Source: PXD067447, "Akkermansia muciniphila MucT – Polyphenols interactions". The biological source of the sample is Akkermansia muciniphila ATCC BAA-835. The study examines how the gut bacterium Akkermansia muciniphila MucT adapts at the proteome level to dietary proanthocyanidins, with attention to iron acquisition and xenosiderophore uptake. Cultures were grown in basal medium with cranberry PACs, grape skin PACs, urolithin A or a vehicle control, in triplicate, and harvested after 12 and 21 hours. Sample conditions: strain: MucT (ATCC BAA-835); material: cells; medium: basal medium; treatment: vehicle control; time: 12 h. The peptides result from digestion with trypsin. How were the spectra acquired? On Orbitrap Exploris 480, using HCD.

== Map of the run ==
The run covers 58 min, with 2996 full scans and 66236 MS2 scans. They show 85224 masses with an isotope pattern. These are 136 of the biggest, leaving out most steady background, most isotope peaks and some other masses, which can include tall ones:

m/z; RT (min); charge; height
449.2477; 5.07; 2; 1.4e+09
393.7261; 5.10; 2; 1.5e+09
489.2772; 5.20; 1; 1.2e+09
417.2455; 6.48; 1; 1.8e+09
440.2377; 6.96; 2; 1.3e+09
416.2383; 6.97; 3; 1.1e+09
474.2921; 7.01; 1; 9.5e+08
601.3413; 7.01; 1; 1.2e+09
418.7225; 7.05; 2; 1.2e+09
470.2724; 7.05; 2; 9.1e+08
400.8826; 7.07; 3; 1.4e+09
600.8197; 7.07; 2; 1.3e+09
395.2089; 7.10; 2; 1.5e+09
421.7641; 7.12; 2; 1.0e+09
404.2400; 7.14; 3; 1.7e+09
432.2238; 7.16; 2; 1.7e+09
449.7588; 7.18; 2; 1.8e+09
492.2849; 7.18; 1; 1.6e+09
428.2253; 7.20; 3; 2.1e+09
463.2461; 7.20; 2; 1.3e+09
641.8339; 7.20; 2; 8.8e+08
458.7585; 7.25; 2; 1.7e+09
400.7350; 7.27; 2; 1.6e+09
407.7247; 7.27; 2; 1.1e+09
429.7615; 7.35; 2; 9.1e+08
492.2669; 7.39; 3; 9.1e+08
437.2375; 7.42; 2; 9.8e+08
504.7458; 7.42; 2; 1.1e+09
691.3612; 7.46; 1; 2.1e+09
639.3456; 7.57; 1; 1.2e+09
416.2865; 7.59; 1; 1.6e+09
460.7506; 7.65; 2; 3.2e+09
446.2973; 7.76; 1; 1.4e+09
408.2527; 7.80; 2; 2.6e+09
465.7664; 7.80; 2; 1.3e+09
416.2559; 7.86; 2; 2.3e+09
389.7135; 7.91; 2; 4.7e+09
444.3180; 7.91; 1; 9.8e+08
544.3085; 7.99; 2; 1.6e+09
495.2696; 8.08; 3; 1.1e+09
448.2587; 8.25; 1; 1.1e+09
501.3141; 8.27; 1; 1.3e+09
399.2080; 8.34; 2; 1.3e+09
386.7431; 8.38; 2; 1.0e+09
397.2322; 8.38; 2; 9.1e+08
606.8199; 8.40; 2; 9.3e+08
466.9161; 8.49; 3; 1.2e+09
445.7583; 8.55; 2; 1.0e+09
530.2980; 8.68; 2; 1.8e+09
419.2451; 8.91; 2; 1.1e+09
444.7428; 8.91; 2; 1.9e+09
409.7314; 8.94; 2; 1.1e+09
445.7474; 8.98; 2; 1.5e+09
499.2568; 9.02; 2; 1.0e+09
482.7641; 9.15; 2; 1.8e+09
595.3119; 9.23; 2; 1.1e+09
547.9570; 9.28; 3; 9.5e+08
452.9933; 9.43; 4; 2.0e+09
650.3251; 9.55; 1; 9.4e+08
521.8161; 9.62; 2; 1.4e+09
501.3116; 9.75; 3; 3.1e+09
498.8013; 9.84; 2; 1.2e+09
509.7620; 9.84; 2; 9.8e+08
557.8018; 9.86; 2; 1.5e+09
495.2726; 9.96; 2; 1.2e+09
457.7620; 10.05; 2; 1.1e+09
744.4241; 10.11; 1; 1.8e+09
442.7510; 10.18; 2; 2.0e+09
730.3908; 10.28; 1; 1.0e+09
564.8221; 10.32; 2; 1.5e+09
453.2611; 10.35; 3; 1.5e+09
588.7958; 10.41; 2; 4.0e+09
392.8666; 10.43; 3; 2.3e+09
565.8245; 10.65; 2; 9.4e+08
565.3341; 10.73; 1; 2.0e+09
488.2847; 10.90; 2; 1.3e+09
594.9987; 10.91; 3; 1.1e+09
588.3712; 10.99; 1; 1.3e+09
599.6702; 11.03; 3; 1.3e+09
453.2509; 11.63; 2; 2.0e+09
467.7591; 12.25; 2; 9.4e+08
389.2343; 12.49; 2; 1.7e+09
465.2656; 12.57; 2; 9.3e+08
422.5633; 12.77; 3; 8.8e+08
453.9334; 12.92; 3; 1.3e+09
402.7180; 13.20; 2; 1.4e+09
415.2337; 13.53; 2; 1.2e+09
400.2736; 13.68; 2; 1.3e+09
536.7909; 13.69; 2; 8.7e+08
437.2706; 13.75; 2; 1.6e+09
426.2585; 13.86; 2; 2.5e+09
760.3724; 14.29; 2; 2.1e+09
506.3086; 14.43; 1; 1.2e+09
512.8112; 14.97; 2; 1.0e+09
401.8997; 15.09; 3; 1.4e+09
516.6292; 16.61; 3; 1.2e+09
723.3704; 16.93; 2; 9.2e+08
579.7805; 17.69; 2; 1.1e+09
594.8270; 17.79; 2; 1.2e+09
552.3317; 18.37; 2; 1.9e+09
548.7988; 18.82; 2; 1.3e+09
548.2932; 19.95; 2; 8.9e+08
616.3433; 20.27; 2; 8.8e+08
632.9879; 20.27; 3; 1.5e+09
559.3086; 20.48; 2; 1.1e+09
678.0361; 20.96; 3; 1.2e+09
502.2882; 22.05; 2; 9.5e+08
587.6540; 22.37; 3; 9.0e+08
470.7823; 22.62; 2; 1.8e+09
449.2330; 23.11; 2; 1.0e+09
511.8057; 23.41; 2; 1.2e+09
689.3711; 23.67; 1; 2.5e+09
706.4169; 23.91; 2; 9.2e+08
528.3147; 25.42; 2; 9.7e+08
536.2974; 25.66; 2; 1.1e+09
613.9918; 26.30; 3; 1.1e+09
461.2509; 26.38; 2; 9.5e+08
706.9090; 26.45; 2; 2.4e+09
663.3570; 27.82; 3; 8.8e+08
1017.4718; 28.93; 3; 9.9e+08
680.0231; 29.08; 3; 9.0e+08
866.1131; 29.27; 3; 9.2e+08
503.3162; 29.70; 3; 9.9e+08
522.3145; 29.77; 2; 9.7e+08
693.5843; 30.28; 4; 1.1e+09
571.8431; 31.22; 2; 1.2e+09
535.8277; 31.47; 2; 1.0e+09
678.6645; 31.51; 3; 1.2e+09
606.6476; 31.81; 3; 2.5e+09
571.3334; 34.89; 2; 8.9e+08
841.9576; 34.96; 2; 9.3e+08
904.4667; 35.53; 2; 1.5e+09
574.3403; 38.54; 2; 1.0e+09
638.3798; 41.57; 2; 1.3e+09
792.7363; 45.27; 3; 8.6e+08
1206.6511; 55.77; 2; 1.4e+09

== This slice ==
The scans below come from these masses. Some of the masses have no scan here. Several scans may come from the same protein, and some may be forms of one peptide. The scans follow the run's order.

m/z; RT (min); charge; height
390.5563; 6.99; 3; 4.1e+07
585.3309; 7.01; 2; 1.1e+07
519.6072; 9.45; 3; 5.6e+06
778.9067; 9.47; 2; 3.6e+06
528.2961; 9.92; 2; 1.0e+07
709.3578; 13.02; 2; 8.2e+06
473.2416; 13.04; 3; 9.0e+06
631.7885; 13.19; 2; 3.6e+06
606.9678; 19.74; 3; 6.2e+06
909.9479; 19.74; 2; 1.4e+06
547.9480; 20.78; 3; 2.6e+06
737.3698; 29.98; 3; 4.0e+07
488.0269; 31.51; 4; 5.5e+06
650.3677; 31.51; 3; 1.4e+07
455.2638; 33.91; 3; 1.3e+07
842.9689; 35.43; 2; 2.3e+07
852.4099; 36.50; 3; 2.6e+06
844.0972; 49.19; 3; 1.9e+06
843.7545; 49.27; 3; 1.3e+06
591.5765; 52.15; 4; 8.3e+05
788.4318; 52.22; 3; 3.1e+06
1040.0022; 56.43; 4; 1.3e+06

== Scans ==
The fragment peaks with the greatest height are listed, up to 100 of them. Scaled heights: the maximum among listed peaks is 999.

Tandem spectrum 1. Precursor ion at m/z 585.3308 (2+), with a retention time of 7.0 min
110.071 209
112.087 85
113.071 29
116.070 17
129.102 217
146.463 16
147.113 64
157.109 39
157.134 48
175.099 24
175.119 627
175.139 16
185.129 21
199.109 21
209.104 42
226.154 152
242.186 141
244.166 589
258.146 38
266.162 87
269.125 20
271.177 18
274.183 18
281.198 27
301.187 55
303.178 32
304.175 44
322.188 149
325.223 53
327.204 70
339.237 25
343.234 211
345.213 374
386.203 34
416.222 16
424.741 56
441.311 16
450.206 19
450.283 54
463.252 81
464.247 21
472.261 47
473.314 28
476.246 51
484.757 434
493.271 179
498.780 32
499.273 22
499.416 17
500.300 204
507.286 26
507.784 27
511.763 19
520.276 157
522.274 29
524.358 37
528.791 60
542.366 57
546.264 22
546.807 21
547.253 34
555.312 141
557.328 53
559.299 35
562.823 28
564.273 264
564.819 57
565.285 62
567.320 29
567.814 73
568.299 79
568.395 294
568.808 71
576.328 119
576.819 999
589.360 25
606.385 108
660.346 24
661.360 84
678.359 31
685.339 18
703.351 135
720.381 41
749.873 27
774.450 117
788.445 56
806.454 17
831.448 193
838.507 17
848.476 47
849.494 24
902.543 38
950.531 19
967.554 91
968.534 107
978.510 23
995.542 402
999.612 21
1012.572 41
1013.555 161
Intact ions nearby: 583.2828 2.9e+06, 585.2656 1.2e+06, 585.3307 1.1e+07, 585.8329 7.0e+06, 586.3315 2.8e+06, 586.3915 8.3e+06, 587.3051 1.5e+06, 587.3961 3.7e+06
Interpretation: LAHKRPYER 99%
Fragment annotation: 110.071: immonium H | 112.087: immonium R-NH3 | 157.109: y1-H2O+ | 157.134: a2+ | 175.119: y1+ | 185.129: b2+ | 209.104: AH internal | 266.162: HK internal | 304.175: b3-H2O+ | 322.188: b3+ | 424.741: y6++ | 450.283: b4+ | 484.757: y7-NH3++ | 493.271: y7++ | 520.276: y8-NH3++ | 528.791: y8++ | 546.264: y4-H2O+ | 547.253: y4-NH3+ | 564.273: y4+ | 576.328: prec-H2O++ | 576.819: prec-NH3++ | 589.360: b5-NH3+ | 606.385: b5+ | 703.351: y5-NH3+ | 720.381: y5+ | 831.448: y6-NH3+ | 848.476: y6+ | 967.554: a8+ | 978.510: b8-NH3+ | 995.542: b8+

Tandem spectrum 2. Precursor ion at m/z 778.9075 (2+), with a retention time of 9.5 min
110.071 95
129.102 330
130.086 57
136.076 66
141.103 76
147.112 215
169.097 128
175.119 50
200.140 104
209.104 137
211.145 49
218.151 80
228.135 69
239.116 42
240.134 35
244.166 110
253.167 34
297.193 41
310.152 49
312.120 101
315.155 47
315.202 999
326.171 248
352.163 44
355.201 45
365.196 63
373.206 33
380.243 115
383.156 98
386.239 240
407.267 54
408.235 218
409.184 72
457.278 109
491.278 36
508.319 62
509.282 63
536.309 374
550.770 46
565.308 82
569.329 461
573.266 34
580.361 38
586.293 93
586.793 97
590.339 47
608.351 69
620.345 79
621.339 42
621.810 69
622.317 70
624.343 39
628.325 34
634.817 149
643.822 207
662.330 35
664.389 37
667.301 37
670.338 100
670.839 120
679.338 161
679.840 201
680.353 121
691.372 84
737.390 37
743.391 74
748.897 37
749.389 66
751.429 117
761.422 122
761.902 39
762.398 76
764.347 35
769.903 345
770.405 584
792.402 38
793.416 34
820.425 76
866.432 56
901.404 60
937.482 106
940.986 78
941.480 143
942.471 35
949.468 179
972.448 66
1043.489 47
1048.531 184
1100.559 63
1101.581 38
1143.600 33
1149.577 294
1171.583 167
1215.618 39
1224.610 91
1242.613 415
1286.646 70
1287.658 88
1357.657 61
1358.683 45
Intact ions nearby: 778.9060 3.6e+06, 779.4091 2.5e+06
Interpretation: AKAHTVEEAYAAPAK 99%
Fragment annotation: 110.071: immonium H | 129.102: y1-H2O+ | 130.086: y1-NH3+ | 136.076: immonium Y | 141.103: AP-CO internal | 147.112: y1+ | 169.097: AP internal | 200.140: b2+ | 209.104: AH internal | 218.151: y2+ | 239.116: HT internal | 240.134: AAP internal | 253.167: b3-H2O+ | 297.193: y3-H2O+ | 310.152: AHT internal | 315.202: y3+ | 380.243: a4+ | 386.239: y4+ | 408.235: b4+ | 457.278: y5+ | 491.278: b5-H2O+ | 509.282: b5+ | 550.770: b10++ | 580.361: a6+ | 586.293: b11++ | 586.793: b11++ iso1 | 590.339: b6-H2O+ | 608.351: b6+ | 620.345: y6+ | 621.810: b12++ | 622.317: b12++ iso1 | 634.817: y12-H2O++ | 643.822: y12++ | 670.338: b13++ | 670.839: y13-NH3++ | 679.338: y13++ | 679.840: y13++ iso1 | 691.372: y7+ | 737.390: b7+ | 743.391: y14++ | 769.903: prec-H2O++ | 770.405: prec-NH3++ | 820.425: y8+ | 866.432: b8+ | 937.482: b9+ | 949.468: y9+ | 1048.531: y10+ | 1100.559: b10+ | 1149.577: y11+ | 1171.583: b11+ | 1224.610: b12-H2O+ | 1242.613: b12+ | 1286.646: y12+ | 1287.658: y12+ iso1 | 1357.657: y13+

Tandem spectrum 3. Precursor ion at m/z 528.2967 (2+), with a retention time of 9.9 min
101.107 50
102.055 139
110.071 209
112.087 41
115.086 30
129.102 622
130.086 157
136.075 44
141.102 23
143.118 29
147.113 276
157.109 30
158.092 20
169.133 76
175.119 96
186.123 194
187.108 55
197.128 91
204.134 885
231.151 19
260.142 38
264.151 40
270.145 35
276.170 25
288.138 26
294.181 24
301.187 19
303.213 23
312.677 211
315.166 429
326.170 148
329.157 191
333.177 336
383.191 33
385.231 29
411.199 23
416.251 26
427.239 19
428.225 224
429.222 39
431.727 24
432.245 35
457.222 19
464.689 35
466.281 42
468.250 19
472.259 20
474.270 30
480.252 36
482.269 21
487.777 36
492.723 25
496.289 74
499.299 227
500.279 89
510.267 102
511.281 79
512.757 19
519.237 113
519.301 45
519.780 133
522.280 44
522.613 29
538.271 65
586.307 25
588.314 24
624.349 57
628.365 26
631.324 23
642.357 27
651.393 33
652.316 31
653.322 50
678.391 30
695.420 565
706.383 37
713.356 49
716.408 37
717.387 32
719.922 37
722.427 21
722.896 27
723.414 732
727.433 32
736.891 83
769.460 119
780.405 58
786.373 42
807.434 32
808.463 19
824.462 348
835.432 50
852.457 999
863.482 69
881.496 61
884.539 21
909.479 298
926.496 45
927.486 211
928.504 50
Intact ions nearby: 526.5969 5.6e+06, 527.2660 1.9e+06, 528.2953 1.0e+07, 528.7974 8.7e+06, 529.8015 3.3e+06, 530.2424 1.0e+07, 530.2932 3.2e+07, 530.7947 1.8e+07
Interpretation: RGDVVPVEGK 99%
Fragment annotation: 101.107: immonium K | 102.055: immonium E | 112.087: immonium R-NH3 | 129.102: y1-H2O+ | 130.086: y1-NH3+ | 147.113: y1+ | 169.133: VP-CO internal | 186.123: y2-H2O+ | 187.108: y2-NH3+ | 197.128: VP internal | 204.134: y2+ | 264.151: b5++ | 312.677: b6++ | 315.166: y3-H2O+ | 326.170: PVE internal | 329.157: b3+ | 333.177: y3+ | 383.191: PVEG internal | 411.199: b4-NH3+ | 428.225: b4+ | 432.245: y4+ | 510.267: b5-NH3+ | 519.780: prec-NH3++ | 624.349: b6+ | 628.365: y6+ | 695.420: a7+ | 706.383: b7-NH3+ | 723.414: b7+ | 727.433: y7+ | 824.462: a8+ | 835.432: b8-NH3+ | 852.457: b8+ | 909.479: b9+

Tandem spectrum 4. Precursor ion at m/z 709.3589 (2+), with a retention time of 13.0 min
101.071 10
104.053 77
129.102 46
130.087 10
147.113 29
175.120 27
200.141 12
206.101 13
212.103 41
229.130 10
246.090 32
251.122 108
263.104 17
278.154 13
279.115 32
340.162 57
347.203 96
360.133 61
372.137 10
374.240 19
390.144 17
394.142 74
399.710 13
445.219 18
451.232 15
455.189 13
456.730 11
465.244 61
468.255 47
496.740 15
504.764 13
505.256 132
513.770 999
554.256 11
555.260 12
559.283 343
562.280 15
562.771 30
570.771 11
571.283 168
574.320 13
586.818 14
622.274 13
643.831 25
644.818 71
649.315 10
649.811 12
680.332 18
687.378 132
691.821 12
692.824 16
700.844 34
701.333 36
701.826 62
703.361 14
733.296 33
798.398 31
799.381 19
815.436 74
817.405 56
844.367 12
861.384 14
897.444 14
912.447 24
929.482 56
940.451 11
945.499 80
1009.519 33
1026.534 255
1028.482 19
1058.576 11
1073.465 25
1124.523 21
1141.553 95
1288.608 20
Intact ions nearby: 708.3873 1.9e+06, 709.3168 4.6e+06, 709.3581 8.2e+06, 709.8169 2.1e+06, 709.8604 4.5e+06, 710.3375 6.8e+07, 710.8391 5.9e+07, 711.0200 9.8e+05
Interpretation: MNNIKNEAEGGLK 90%
Fragment annotation: 104.053: immonium M | 129.102: y1-H2O+ | 130.087: y1-NH3+ | 147.113: y1+ | 246.090: b2+ | 360.133: b3+ | 374.240: y4+ | 574.320: y6+ | 586.818: y11++ | 700.844: prec-NH3++ | 703.361: y7+ | 817.405: y8+ | 945.499: y9+ | 1058.576: y10+
Probable second peptide in the scan: MFDPNQKPDTAR (2+, m/z 710.34): 175.120: y1+ | 279.115: b2+ | 347.203: y3+ | 394.142: b3+ | 559.283: y5+ | 687.378: y6+ | 733.296: b6+ | 815.436: y7+ | 929.482: y8+ | 1026.534: y9+ | 1073.465: b9+ | 1141.553: y10+

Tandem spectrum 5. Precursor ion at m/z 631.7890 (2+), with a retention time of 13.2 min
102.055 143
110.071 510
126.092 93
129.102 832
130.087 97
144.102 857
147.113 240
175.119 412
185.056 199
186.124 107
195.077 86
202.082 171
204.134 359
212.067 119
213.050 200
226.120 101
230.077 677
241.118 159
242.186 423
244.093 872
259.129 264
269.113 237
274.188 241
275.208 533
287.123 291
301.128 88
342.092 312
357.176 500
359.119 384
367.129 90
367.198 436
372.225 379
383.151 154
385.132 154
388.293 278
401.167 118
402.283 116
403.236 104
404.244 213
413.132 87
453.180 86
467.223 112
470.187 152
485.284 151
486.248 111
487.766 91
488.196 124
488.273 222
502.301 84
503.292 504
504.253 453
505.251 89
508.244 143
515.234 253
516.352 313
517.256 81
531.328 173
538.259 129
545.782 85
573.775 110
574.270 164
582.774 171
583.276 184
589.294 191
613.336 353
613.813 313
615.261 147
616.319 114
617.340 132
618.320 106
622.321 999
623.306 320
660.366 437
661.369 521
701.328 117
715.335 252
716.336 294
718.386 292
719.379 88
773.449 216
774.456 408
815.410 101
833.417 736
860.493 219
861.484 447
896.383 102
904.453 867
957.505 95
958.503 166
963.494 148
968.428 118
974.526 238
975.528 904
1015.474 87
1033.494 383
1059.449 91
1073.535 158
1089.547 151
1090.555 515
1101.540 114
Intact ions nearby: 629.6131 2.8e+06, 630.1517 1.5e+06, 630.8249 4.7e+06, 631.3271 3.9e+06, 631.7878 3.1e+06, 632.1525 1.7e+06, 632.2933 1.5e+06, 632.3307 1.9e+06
Interpretation: DNEADTLHYGK 99%
Fragment annotation: 102.055: immonium E | 110.071: immonium H | 129.102: y1-H2O+ | 130.087: y1-NH3+ | 147.113: y1+ | 186.124: y2-H2O+ | 202.082: a2+ | 204.134: y2+ | 212.067: b2-H2O+ | 213.050: b2-NH3+ | 230.077: b2+ | 342.092: b3-NH3+ | 359.119: b3+ | 367.198: y3+ | 413.132: b4-NH3+ | 467.223: DTLH internal | 486.248: y4-H2O+ | 504.253: y4+ | 508.244: y9-H2O++ | 517.256: y9++ | 574.270: y10++ | 617.340: y5+ | 718.386: y6+ | 815.410: y7-H2O+ | 833.417: y7+ | 896.383: b8+ | 904.453: y8+ | 1015.474: y9-H2O+ | 1033.494: y9+ | 1059.449: b9+

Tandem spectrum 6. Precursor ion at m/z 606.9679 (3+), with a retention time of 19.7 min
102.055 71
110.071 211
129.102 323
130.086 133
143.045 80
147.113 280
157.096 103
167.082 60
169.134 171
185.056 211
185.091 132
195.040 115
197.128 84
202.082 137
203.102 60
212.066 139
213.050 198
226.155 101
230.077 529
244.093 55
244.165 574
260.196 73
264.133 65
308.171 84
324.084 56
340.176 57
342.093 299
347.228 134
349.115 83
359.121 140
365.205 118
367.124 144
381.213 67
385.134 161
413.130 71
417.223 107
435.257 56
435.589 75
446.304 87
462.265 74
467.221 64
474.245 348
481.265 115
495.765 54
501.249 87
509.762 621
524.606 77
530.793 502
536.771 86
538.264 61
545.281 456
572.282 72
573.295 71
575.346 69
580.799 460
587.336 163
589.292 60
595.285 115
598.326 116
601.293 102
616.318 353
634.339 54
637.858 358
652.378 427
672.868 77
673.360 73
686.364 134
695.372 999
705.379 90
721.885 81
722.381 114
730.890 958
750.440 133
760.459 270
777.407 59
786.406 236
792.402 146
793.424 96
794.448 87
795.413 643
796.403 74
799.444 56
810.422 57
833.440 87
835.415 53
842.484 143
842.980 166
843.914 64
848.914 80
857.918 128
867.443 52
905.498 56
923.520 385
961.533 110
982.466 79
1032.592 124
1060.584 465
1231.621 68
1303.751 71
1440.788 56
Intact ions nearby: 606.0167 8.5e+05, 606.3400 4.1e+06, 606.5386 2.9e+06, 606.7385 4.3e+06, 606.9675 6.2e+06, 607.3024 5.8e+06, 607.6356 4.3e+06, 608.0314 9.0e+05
Against scan 5, this peptide measures about 556.32 Da heavier. Shared peaks include that scan's b2+, b3+ and y1+. Shifted by that mass, divided by the ion's charge: scan 5's y2+ to 760.459 (y7+ here), y3+ to 923.520 (y8+ here), y4+ to 1060.584 (y9+ here), y9++ to 795.413 (y14++ here).
Interpretation: DNEADTLHYGKEVSLK 99%
Fragment annotation: 102.055: immonium E | 110.071: immonium H | 129.102: y1-H2O+ | 130.086: y1-NH3+ | 147.113: y1+ | 202.082: a2+ | 212.066: b2-H2O+ | 213.050: b2-NH3+ | 230.077: b2+ | 244.093: NE internal | 260.196: y2+ | 342.093: b3-NH3+ | 347.228: y3+ | 359.121: b3+ | 413.130: b4-NH3+ | 446.304: y4+ | 462.265: y8++ | 467.221: DTLH internal | 530.793: y9++ | 575.346: y5+ | 587.336: y10++ | 601.293: prec-NH3+++ | 637.858: y11++ | 686.364: y12-H2O++ | 695.372: y12++ | 721.885: y13-H2O++ | 722.381: y13-NH3++ | 730.890: y13++ | 760.459: y7+ | 786.406: y14-H2O++ | 795.413: y14++ | 843.914: y15-NH3++ | 905.498: y8-H2O+ | 923.520: y8+ | 1060.584: y9+
Probable second peptide in the scan: RHAPATAQNAAAAIPSPVPATRPAQAPAVPK (5+, m/z 606.34): 244.165: y2+ | 365.205: b3+ | 634.339: b6+ | 705.379: b7+ | 833.440: b8+ | 1303.751: y13+

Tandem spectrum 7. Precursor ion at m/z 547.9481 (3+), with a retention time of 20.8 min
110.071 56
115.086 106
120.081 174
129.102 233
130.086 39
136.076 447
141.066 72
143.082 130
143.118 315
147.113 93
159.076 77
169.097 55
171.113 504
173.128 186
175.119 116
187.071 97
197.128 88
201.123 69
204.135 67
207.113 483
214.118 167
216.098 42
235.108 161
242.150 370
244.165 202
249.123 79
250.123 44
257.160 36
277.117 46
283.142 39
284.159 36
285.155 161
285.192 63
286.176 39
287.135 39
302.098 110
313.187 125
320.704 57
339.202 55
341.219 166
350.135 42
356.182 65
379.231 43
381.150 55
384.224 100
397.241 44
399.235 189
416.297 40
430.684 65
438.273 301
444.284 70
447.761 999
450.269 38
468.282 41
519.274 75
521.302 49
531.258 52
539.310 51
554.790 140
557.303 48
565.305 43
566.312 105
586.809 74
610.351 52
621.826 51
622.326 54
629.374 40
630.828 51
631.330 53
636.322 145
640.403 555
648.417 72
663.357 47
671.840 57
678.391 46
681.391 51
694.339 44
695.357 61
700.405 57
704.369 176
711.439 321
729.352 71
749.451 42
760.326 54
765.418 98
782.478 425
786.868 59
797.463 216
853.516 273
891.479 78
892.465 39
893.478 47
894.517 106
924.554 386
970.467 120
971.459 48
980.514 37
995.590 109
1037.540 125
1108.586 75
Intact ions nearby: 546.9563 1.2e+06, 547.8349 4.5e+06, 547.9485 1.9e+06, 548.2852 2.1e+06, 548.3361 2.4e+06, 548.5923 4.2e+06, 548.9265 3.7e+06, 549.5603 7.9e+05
Interpretation: AYFETGSHTPLPPPK 99%
Fragment annotation: 110.071: immonium H | 120.081: immonium F | 129.102: y1-H2O+ | 130.086: y1-NH3+ | 136.076: immonium Y | 147.113: y1+ | 171.113: y3++ | 207.113: a2+ | 235.108: b2+ | 244.165: y2+ | 341.219: y3+ | 438.273: y4+ | 557.303: y11-H2O++ | 566.312: y11++ | 621.826: y12-H2O++ | 622.326: y12-NH3++ | 630.828: y12++ | 631.330: y12++ iso1 | 648.417: y6+ | 695.357: y13-H2O++ | 704.369: y13++ | 749.451: y7+
Probable second peptide in the scan: ADDAYAGSQSFDRLK (3+, m/z 548.59): 187.071: b2+ | 302.098: b3+ | 416.297: y3+ | 678.391: y5+ | 893.478: y7+ | 980.514: y8+ | 1037.540: y9+

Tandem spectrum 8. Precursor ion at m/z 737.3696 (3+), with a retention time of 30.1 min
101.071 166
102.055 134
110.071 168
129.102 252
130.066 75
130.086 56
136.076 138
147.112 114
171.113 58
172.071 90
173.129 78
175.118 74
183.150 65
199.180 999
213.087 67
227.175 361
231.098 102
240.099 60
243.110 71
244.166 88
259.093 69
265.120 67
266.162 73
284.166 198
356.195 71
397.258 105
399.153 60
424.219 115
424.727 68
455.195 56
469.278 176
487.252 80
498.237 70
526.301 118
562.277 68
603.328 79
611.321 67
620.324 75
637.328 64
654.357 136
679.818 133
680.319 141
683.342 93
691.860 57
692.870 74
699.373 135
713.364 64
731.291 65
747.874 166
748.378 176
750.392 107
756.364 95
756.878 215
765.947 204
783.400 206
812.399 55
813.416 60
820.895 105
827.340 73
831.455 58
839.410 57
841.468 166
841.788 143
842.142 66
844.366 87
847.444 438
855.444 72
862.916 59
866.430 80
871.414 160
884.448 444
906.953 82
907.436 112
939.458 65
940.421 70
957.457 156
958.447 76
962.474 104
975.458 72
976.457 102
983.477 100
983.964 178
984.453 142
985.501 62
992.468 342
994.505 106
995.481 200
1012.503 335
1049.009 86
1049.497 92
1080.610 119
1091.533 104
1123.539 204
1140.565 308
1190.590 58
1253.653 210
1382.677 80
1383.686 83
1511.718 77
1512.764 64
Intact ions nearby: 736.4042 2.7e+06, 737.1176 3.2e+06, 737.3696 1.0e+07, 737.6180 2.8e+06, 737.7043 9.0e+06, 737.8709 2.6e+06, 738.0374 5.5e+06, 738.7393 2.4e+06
Interpretation: LLGNATEEELQQTEQELHK 99%
Fragment annotation: 101.071: immonium Q | 102.055: immonium E | 110.071: immonium H | 129.102: y1-H2O+ | 130.086: y1-NH3+ | 147.112: y1+ | 171.113: LG internal | 172.071: GN internal | 199.180: a2+ | 213.087: TE-H2O internal | 227.175: b2+ | 231.098: TE internal | 243.110: GNA internal | 259.093: EE internal | 266.162: y2-H2O+ | 284.166: y2+ | 356.195: LGNA internal | 397.258: y3+ | 469.278: b5+ | 498.237: y8-NH3++ | 526.301: y4+ | 562.277: y9-NH3++ | 637.328: y5-NH3+ | 654.357: y5+ | 683.342: y11-NH3++ | 691.860: y11++ | 699.373: b7+ | 756.364: y12++ | 783.400: y6+ | 820.895: y13++ | 862.916: y14-NH3++ | 866.430: y7-H2O+ | 871.414: y14++ | 884.448: y7+ | 939.458: b9-H2O+ | 940.421: b9-NH3+ | 957.457: b9+ | 983.477: y17-H2O++ | 983.964: y17-NH3++ | 992.468: y17++ | 994.505: y8-H2O+ | 995.481: y8-NH3+ | 1012.503: y8+ | 1049.009: y18++ | 1123.539: y9-NH3+ | 1140.565: y9+ | 1253.653: y10+ | 1382.677: y11+ | 1383.686: y11+ iso1 | 1511.718: y12+

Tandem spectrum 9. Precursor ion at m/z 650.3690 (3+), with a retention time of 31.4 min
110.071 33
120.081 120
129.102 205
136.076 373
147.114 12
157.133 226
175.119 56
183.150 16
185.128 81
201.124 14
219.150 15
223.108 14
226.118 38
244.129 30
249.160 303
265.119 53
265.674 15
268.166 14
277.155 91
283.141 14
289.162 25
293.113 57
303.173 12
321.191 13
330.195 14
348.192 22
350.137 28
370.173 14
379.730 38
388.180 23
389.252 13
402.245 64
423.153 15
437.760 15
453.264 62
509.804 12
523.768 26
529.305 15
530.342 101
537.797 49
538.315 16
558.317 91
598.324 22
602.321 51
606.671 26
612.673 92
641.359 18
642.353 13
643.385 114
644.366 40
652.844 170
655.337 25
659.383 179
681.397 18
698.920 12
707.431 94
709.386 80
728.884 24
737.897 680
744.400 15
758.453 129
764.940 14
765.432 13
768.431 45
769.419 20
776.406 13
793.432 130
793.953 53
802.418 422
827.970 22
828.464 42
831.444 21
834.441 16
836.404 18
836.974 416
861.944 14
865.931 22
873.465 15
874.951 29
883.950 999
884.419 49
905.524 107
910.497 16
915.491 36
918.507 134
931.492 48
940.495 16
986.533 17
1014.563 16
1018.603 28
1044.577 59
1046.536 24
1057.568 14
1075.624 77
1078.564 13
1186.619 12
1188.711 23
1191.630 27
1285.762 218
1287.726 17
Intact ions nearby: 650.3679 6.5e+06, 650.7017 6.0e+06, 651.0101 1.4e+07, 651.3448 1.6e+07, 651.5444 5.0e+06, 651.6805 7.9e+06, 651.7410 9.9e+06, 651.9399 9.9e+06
Interpretation: LYSGDKPLGLFVEKLNR 99%
Fragment annotation: 120.081: immonium F | 136.076: immonium Y | 175.119: y1+ | 244.129: DK internal | 249.160: a2+ | 265.674: y4++ | 268.166: PLG internal | 277.155: b2+ | 289.162: y2+ | 321.191: y5-H2O++ | 330.195: y5++ | 379.730: y6++ | 388.180: SGDK internal | 402.245: y3+ | 423.153: YSGD internal | 453.264: y7++ | 509.804: y8++ | 529.305: y14+++ | 530.342: y4+ | 538.315: y9++ | 558.317: y15+++ | 612.673: y16+++ | 642.353: y5-NH3+ | 643.385: y11++ | 644.366: prec-H2O+++ | 659.383: y5+ | 698.920: y12-NH3++ | 707.431: y12++ | 758.453: y6+ | 764.940: y13++ | 827.970: y15-H2O++ | 828.464: y15-NH3++ | 836.974: y15++ | 905.524: y7+ | 918.507: y16++ | 931.492: b9+ | 1018.603: y8+ | 1044.577: b10+ | 1075.624: y9+ | 1188.711: y10+ | 1191.630: b11+ | 1285.762: y11+

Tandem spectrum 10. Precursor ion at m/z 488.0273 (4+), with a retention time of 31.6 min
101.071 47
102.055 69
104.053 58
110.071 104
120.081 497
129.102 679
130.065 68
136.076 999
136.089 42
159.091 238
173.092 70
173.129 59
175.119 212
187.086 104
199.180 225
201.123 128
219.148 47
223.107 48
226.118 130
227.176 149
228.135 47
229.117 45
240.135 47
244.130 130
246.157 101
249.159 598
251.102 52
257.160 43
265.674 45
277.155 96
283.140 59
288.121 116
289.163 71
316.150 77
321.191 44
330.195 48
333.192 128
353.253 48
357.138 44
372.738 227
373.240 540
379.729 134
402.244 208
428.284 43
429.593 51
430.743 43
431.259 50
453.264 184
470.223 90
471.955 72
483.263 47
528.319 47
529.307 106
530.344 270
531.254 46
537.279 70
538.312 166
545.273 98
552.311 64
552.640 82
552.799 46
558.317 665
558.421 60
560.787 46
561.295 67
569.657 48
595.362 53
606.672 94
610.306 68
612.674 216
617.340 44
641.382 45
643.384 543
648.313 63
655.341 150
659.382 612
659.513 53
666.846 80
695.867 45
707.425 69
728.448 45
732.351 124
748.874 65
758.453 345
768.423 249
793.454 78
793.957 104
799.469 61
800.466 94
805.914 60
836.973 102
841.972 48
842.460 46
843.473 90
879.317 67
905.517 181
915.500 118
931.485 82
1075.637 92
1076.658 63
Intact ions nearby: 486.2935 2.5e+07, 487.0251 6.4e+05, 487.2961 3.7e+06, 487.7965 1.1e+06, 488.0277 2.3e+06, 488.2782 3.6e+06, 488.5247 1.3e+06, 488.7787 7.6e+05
Same neutral mass as scan 9, in a different charge state and at about the same time. Shared peaks include scan 9's y9+, y9++, y11++, y12++, y14+++, y15++, y15+++ and y16+++.
Interpretation: LYSGDKPLGLFVEKLNR 99%
Fragment annotation: 102.055: immonium E | 120.081: immonium F | 136.076: immonium Y | 175.119: y1+ | 201.123: VE-CO internal | 223.107: YS-CO internal | 228.135: LN internal | 229.117: VE internal | 244.130: DK internal | 249.159: a2+ | 251.102: YS internal | 257.160: y4-NH3++ | 265.674: y4++ | 277.155: b2+ | 289.163: y2+ | 321.191: y5-H2O++ | 330.195: y5++ | 379.729: y6++ | 402.244: y3+ | 453.264: y7++ | 471.955: y12+++ | 528.319: PLGLF internal | 529.307: y14+++ | 530.344: y4+ | 538.312: y9++ | 558.317: y15+++ | 612.674: y16+++ | 641.382: y5-H2O+ | 643.384: y11++ | 659.382: y5+ | 707.425: y12++ | 758.453: y6+ | 793.454: y14++ | 793.957: y14++ iso1 | 836.973: y15++ | 905.517: y7+ | 931.485: b9+ | 1075.637: y9+

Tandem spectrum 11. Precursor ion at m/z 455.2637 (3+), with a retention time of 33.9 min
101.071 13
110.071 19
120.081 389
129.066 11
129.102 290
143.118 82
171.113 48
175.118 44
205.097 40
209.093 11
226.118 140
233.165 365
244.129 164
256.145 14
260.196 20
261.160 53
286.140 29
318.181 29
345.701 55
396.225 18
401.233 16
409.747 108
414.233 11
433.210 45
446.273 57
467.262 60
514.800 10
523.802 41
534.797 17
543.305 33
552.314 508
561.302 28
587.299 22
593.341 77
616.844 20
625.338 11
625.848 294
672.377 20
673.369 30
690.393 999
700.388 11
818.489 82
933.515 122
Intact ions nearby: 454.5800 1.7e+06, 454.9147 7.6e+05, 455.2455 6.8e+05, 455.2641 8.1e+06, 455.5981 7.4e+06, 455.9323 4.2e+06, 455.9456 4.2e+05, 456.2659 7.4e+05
Interpretation: LFGLDKPFGTIR 99%
Fragment annotation: 120.081: immonium F | 143.118: GL-CO internal | 171.113: GL internal | 175.118: y1+ | 205.097: FG internal | 233.165: a2+ | 244.129: DK internal | 261.160: b2+ | 286.140: GLD internal | 318.181: b3+ | 345.701: y6++ | 401.233: y7-NH3++ | 409.747: y7++ | 414.233: GLDK internal | 433.210: FGLD internal | 446.273: y4+ | 467.262: y8++ | 514.800: y9-H2O++ | 523.802: y9++ | 543.305: y10-H2O++ | 552.314: y10++ | 593.341: y5+ | 616.844: y11-H2O++ | 625.848: y11++ | 672.377: y6-H2O+ | 673.369: y6-NH3+ | 690.393: y6+ | 818.489: y7+ | 933.515: y8+

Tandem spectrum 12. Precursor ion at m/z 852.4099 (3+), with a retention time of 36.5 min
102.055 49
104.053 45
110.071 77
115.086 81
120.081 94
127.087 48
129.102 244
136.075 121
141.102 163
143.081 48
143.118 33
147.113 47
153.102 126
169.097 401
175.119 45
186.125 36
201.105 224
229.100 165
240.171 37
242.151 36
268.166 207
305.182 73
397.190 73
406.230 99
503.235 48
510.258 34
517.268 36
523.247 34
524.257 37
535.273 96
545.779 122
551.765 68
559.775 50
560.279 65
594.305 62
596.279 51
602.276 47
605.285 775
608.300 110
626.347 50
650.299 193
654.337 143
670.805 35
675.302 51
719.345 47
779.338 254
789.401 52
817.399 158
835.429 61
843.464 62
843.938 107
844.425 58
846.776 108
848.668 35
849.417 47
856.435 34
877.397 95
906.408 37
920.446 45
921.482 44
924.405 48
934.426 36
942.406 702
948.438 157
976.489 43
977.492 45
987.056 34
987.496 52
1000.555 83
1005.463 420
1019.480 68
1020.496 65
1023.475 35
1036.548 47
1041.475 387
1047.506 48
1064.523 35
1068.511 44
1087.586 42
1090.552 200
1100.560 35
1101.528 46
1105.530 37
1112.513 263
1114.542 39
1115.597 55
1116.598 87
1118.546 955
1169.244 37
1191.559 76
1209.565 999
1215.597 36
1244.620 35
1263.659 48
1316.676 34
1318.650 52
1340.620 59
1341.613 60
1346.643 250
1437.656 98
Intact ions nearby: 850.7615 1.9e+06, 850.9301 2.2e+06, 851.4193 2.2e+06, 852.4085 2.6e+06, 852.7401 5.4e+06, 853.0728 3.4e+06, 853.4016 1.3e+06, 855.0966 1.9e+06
Interpretation: AAVFQHYMGLPMPAVYEDETGTK 90%
Fragment annotation: 102.055: immonium E | 104.053: immonium M | 110.071: immonium H | 115.086: a2+ | 120.081: immonium F | 129.102: y1-H2O+ | 136.075: immonium Y | 141.102: PA-CO internal | 143.081: b2+ | 147.113: y1+ | 169.097: PA internal | 201.105: PM-CO internal | 229.100: PM internal | 242.151: b3+ | 268.166: GLP internal | 305.182: y3+ | 397.190: PMPA internal | 406.230: y4+ | 503.235: b9++ | 535.273: y5+ | 559.775: b10++ | 560.279: b10++ iso1 | 596.279: y11-H2O++ | 605.285: y11++ | 608.300: b11++ | 650.299: y6+ | 654.337: b6+ | 670.805: y12++ | 675.302: PAVYED internal | 779.338: y7+ | 789.401: a7+ | 817.399: b7+ | 920.446: a8+ | 942.406: y8+ | 948.438: b8+ | 1005.463: b9+ | 1041.475: y9+ | 1090.552: a10+ | 1101.528: b10-NH3+ | 1112.513: y10+ | 1118.546: b10+ | 1191.559: y11-H2O+ | 1209.565: y11+ | 1215.597: b11+ | 1318.650: a12+ | 1346.643: b12+ | 1437.656: y13+

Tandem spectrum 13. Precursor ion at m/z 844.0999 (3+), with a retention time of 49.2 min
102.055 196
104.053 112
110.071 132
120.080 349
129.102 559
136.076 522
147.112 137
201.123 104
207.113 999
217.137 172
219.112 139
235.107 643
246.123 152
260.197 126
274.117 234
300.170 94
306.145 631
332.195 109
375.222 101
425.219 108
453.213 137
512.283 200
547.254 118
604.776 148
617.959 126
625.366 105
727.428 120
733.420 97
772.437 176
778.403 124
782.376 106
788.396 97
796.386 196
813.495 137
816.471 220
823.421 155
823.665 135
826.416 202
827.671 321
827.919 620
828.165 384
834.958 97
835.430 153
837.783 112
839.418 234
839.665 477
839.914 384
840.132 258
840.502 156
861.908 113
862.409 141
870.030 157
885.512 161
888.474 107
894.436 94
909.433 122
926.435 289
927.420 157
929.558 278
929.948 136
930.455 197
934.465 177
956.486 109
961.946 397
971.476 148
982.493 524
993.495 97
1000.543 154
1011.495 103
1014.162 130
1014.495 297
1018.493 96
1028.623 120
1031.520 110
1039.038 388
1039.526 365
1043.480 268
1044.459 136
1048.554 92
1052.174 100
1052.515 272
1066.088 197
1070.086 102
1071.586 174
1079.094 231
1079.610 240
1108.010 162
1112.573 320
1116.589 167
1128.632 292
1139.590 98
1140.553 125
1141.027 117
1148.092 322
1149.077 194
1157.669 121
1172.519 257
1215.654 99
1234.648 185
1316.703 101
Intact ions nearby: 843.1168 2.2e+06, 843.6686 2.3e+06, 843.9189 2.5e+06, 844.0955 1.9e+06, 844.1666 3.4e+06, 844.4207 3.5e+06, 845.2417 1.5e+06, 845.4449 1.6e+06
Interpretation: SFAFLSQEEQKYADIFLHDIK picked at isotope +1 99%
Fragment annotation: 102.055: immonium E | 110.071: immonium H | 120.080: immonium F | 129.102: y1-H2O+ | 136.076: immonium Y | 147.112: y1+ | 207.113: a2+ | 235.107: b2+ | 260.197: y2+ | 306.145: b3+ | 332.195: AFL internal | 375.222: y3+ | 425.219: a4+ | 453.213: b4+ | 512.283: y4+ | 625.366: y5+ | 772.437: y6+ | 885.512: y7+ | 930.455: y15-NH3++ | 982.493: y16++ | 1000.543: y8+ | 1039.038: y17++ | 1071.586: y9+ | 1112.573: y18++ | 1139.590: y19-NH3++ | 1148.092: y19++ | 1234.648: y10+

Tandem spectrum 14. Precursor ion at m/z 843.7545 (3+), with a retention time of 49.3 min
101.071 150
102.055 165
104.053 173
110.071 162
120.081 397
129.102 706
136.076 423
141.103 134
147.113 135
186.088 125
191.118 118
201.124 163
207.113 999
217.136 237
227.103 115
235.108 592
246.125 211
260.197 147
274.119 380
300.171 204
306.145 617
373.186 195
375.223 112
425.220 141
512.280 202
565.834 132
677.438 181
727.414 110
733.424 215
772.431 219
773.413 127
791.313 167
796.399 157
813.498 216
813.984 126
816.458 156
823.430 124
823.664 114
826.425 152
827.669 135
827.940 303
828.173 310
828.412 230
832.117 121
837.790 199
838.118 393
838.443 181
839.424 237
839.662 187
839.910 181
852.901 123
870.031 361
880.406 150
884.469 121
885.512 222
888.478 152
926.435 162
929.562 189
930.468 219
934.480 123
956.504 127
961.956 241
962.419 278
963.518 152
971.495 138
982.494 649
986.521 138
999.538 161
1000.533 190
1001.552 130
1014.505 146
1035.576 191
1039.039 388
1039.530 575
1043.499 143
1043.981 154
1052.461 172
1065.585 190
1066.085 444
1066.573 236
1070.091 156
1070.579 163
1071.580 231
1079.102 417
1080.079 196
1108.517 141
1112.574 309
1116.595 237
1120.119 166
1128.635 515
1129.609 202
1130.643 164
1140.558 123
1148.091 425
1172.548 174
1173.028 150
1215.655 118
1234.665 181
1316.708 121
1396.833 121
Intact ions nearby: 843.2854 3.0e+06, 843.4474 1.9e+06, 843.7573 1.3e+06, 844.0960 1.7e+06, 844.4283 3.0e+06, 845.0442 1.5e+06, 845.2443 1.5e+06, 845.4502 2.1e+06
Interpretation: SFAFLSQEEQKYADIFLHDIK 90%
Fragment annotation: 101.071: immonium Q | 102.055: immonium E | 110.071: immonium H | 120.081: immonium F | 129.102: y1-H2O+ | 136.076: immonium Y | 147.113: y1+ | 207.113: a2+ | 235.108: b2+ | 260.197: y2+ | 306.145: b3+ | 375.223: y3+ | 512.280: y4+ | 772.431: y6+ | 885.512: y7+ | 930.468: y15-NH3++ | 982.494: y16++ | 1000.533: y8+ | 1039.039: y17++ | 1071.580: y9+ | 1112.574: y18++ | 1148.091: y19++ | 1234.665: y10+

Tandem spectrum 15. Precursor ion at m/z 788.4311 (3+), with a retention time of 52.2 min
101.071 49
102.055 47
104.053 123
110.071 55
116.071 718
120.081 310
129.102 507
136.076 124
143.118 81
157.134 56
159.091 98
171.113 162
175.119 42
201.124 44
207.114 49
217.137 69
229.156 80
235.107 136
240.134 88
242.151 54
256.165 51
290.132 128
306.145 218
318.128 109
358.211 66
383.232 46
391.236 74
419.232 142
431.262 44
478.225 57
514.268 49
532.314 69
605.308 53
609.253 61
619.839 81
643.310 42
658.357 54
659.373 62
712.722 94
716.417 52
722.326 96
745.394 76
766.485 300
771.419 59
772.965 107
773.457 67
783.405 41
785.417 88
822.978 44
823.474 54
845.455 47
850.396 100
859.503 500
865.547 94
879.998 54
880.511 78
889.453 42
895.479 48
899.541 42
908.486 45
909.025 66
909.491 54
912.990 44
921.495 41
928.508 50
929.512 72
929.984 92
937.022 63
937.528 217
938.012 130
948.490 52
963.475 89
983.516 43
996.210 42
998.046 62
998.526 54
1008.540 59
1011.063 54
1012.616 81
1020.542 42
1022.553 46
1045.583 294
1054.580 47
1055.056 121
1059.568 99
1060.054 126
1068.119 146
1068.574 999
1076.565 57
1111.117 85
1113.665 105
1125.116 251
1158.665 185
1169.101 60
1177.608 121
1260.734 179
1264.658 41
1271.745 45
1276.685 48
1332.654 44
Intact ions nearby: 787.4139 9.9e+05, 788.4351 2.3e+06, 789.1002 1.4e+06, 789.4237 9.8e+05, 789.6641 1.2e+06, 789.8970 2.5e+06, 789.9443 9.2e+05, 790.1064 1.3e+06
Interpretation: VAMKLDKILRDFITNGGFDLP 90%
Fragment annotation: 104.053: immonium M | 116.071: y1+ | 120.081: immonium F | 143.118: a2+ | 171.113: b2+ | 207.114: b4-NH3++ | 229.156: y2+ | 658.357: b6+ | 822.978: b14++ | 823.474: b14++ iso1 | 879.998: b15++ | 899.541: b8+ | 928.508: b17-NH3++ | 937.022: b17++ | 1012.616: b9+ | 1022.553: y18-H2O++ | 1059.568: b19-NH3++

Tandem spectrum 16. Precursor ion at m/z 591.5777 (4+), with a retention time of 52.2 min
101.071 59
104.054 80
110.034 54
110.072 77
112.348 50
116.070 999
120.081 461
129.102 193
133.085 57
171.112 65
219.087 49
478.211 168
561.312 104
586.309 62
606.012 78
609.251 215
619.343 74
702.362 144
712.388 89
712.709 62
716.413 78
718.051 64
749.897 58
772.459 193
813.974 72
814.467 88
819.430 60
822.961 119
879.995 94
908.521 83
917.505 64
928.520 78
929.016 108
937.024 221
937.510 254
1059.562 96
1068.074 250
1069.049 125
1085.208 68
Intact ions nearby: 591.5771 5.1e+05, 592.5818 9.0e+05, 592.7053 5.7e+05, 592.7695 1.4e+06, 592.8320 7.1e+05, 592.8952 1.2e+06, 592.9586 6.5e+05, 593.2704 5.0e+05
The same neutral mass as scan 15, at another charge and at about the same time. Recurring here: that scan's b2+, b15++, b17++ and y1+.
Interpretation: VAMKLDKILRDFITNGGFDLP 90%
Fragment annotation: 104.054: immonium M | 116.070: y1+ | 120.081: immonium F | 171.112: b2+ | 606.012: b16+++ | 712.388: b19+++ | 772.459: b13++ | 813.974: b14-H2O++ | 814.467: b14-NH3++ | 879.995: b15++ | 908.521: b16++ | 928.520: b17-NH3++ | 929.016: b17-NH3++ iso1 | 937.024: b17++ | 1059.562: b19-NH3++ | 1068.074: b19++

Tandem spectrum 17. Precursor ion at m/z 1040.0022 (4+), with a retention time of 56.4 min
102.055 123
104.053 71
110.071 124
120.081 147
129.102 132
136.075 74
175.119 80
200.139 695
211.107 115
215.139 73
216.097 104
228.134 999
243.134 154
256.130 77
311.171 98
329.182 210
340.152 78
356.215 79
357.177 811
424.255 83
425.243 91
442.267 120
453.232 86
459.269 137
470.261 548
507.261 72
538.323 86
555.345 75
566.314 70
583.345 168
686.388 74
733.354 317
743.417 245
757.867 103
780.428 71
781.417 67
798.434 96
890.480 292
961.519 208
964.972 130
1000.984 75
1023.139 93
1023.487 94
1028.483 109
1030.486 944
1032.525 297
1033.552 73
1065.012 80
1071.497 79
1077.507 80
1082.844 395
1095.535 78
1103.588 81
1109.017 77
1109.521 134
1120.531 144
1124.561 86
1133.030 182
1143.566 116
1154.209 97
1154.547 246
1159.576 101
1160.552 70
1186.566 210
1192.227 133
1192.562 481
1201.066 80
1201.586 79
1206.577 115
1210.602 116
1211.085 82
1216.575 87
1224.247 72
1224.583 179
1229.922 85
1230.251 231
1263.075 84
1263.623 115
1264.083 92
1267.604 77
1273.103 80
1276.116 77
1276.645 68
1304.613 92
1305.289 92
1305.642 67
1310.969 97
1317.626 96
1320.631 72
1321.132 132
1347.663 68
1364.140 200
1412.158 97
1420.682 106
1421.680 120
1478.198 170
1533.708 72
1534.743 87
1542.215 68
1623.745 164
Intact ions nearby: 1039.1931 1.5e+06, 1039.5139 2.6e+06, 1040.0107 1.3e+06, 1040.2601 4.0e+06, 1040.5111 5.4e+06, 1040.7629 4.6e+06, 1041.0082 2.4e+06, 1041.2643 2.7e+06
Interpretation: NLELLNTIYQDISDLFHQAGIEDFSHLPAEPEECKK 90%
Fragment annotation: 102.055: immonium E | 110.071: immonium H | 120.081: immonium F | 129.102: y1-H2O+ | 136.075: immonium Y | 200.139: a2+ | 211.107: b2-NH3+ | 215.139: TI internal | 216.097: NT internal | 228.134: b2+ | 243.134: LE internal | 329.182: a3+ | 340.152: b3-NH3+ | 356.215: LEL internal | 357.177: b3+ | 442.267: a4+ | 453.232: b4-NH3+ | 470.261: b4+ | 507.261: y4+ | 566.314: b5-NH3+ | 583.345: b5+ | 733.354: y6+ | 757.867: y13++ | 780.428: b7-H2O+ | 781.417: b7-NH3+ | 798.434: b7+ | 1028.483: y27+++ | 1030.486: y9+ | 1082.844: y28+++ | 1120.531: y29+++ | 1133.030: y20++ | 1143.566: y10+ | 1154.209: y30+++ | 1154.547: y30+++ iso1 | 1192.227: y31+++ | 1192.562: y31+++ iso1 | 1206.577: y21++ | 1229.922: y32+++ | 1230.251: y32+++ iso1 | 1267.604: y33+++ | 1320.631: y23++ | 1321.132: y23++ iso1 | 1364.140: y24++ | 1412.158: y25-NH3++ | 1420.682: y25++ | 1478.198: y26++ | 1533.708: y27-NH3++ | 1542.215: y27++ | 1623.745: y28++

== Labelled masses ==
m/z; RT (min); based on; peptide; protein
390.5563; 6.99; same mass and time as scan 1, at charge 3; LAHKRPYER; Type I restriction enzyme endonuclease subunit (B2UNL0)
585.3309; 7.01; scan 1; LAHKRPYER; Type I restriction enzyme endonuclease subunit (B2UNL0)
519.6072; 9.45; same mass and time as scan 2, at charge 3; AKAHTVEEAYAAPAK; Type I restriction enzyme endonuclease subunit (B2UNL0)
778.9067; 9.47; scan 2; AKAHTVEEAYAAPAK; Type I restriction enzyme endonuclease subunit (B2UNL0)
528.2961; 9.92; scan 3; RGDVVPVEGK; Type I restriction enzyme endonuclease subunit (B2UNL0)
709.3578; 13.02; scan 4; MNNIKNEAEGGLK; Type I restriction enzyme endonuclease subunit (B2UNL0)
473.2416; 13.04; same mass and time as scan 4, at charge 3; MNNIKNEAEGGLK; Type I restriction enzyme endonuclease subunit (B2UNL0)
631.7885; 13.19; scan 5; DNEADTLHYGK; Type I restriction enzyme endonuclease subunit (B2UNL0)
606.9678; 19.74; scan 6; DNEADTLHYGKEVSLK; Type I restriction enzyme endonuclease subunit (B2UNL0)
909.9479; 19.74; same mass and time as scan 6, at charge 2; DNEADTLHYGKEVSLK; Type I restriction enzyme endonuclease subunit (B2UNL0)
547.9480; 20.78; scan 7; AYFETGSHTPLPPPK; Type I restriction enzyme endonuclease subunit (B2UNL0)
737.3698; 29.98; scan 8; LLGNATEEELQQTEQELHK; Type I restriction enzyme endonuclease subunit (B2UNL0)
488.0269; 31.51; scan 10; LYSGDKPLGLFVEKLNR; Type I restriction enzyme endonuclease subunit (B2UNL0)
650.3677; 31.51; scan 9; LYSGDKPLGLFVEKLNR; Type I restriction enzyme endonuclease subunit (B2UNL0)
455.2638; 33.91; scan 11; LFGLDKPFGTIR; Type I restriction enzyme endonuclease subunit (B2UNL0)
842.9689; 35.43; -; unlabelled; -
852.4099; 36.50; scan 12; AAVFQHYMGLPMPAVYEDETGTK; Type I restriction enzyme endonuclease subunit (B2UNL0)
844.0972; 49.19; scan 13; SFAFLSQEEQKYADIFLHDIK picked at isotope +1; Type I restriction enzyme endonuclease subunit (B2UNL0)
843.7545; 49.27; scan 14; SFAFLSQEEQKYADIFLHDIK; Type I restriction enzyme endonuclease subunit (B2UNL0)
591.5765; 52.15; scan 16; VAMKLDKILRDFITNGGFDLP; Type I restriction enzyme endonuclease subunit (B2UNL0)
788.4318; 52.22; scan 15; VAMKLDKILRDFITNGGFDLP; Type I restriction enzyme endonuclease subunit (B2UNL0)
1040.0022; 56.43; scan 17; NLELLNTIYQDISDLFHQAGIEDFSHLPAEPEECKK; Type I restriction enzyme endonuclease subunit (B2UNL0)

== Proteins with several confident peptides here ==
- Scans 1, 2, 3, 4, 5, 6, 7, 8, 9, 10, 11, 12, 13, 14, 15, 16 and 17: 14 peptides of Type I restriction enzyme endonuclease subunit (Amuc_1913, B2UNL0). These scans cover residues 93-108, 378-390, 496-533, 651-659, 710-721, 739-791, 890-939 and 1004-1039 of its 1039 residues.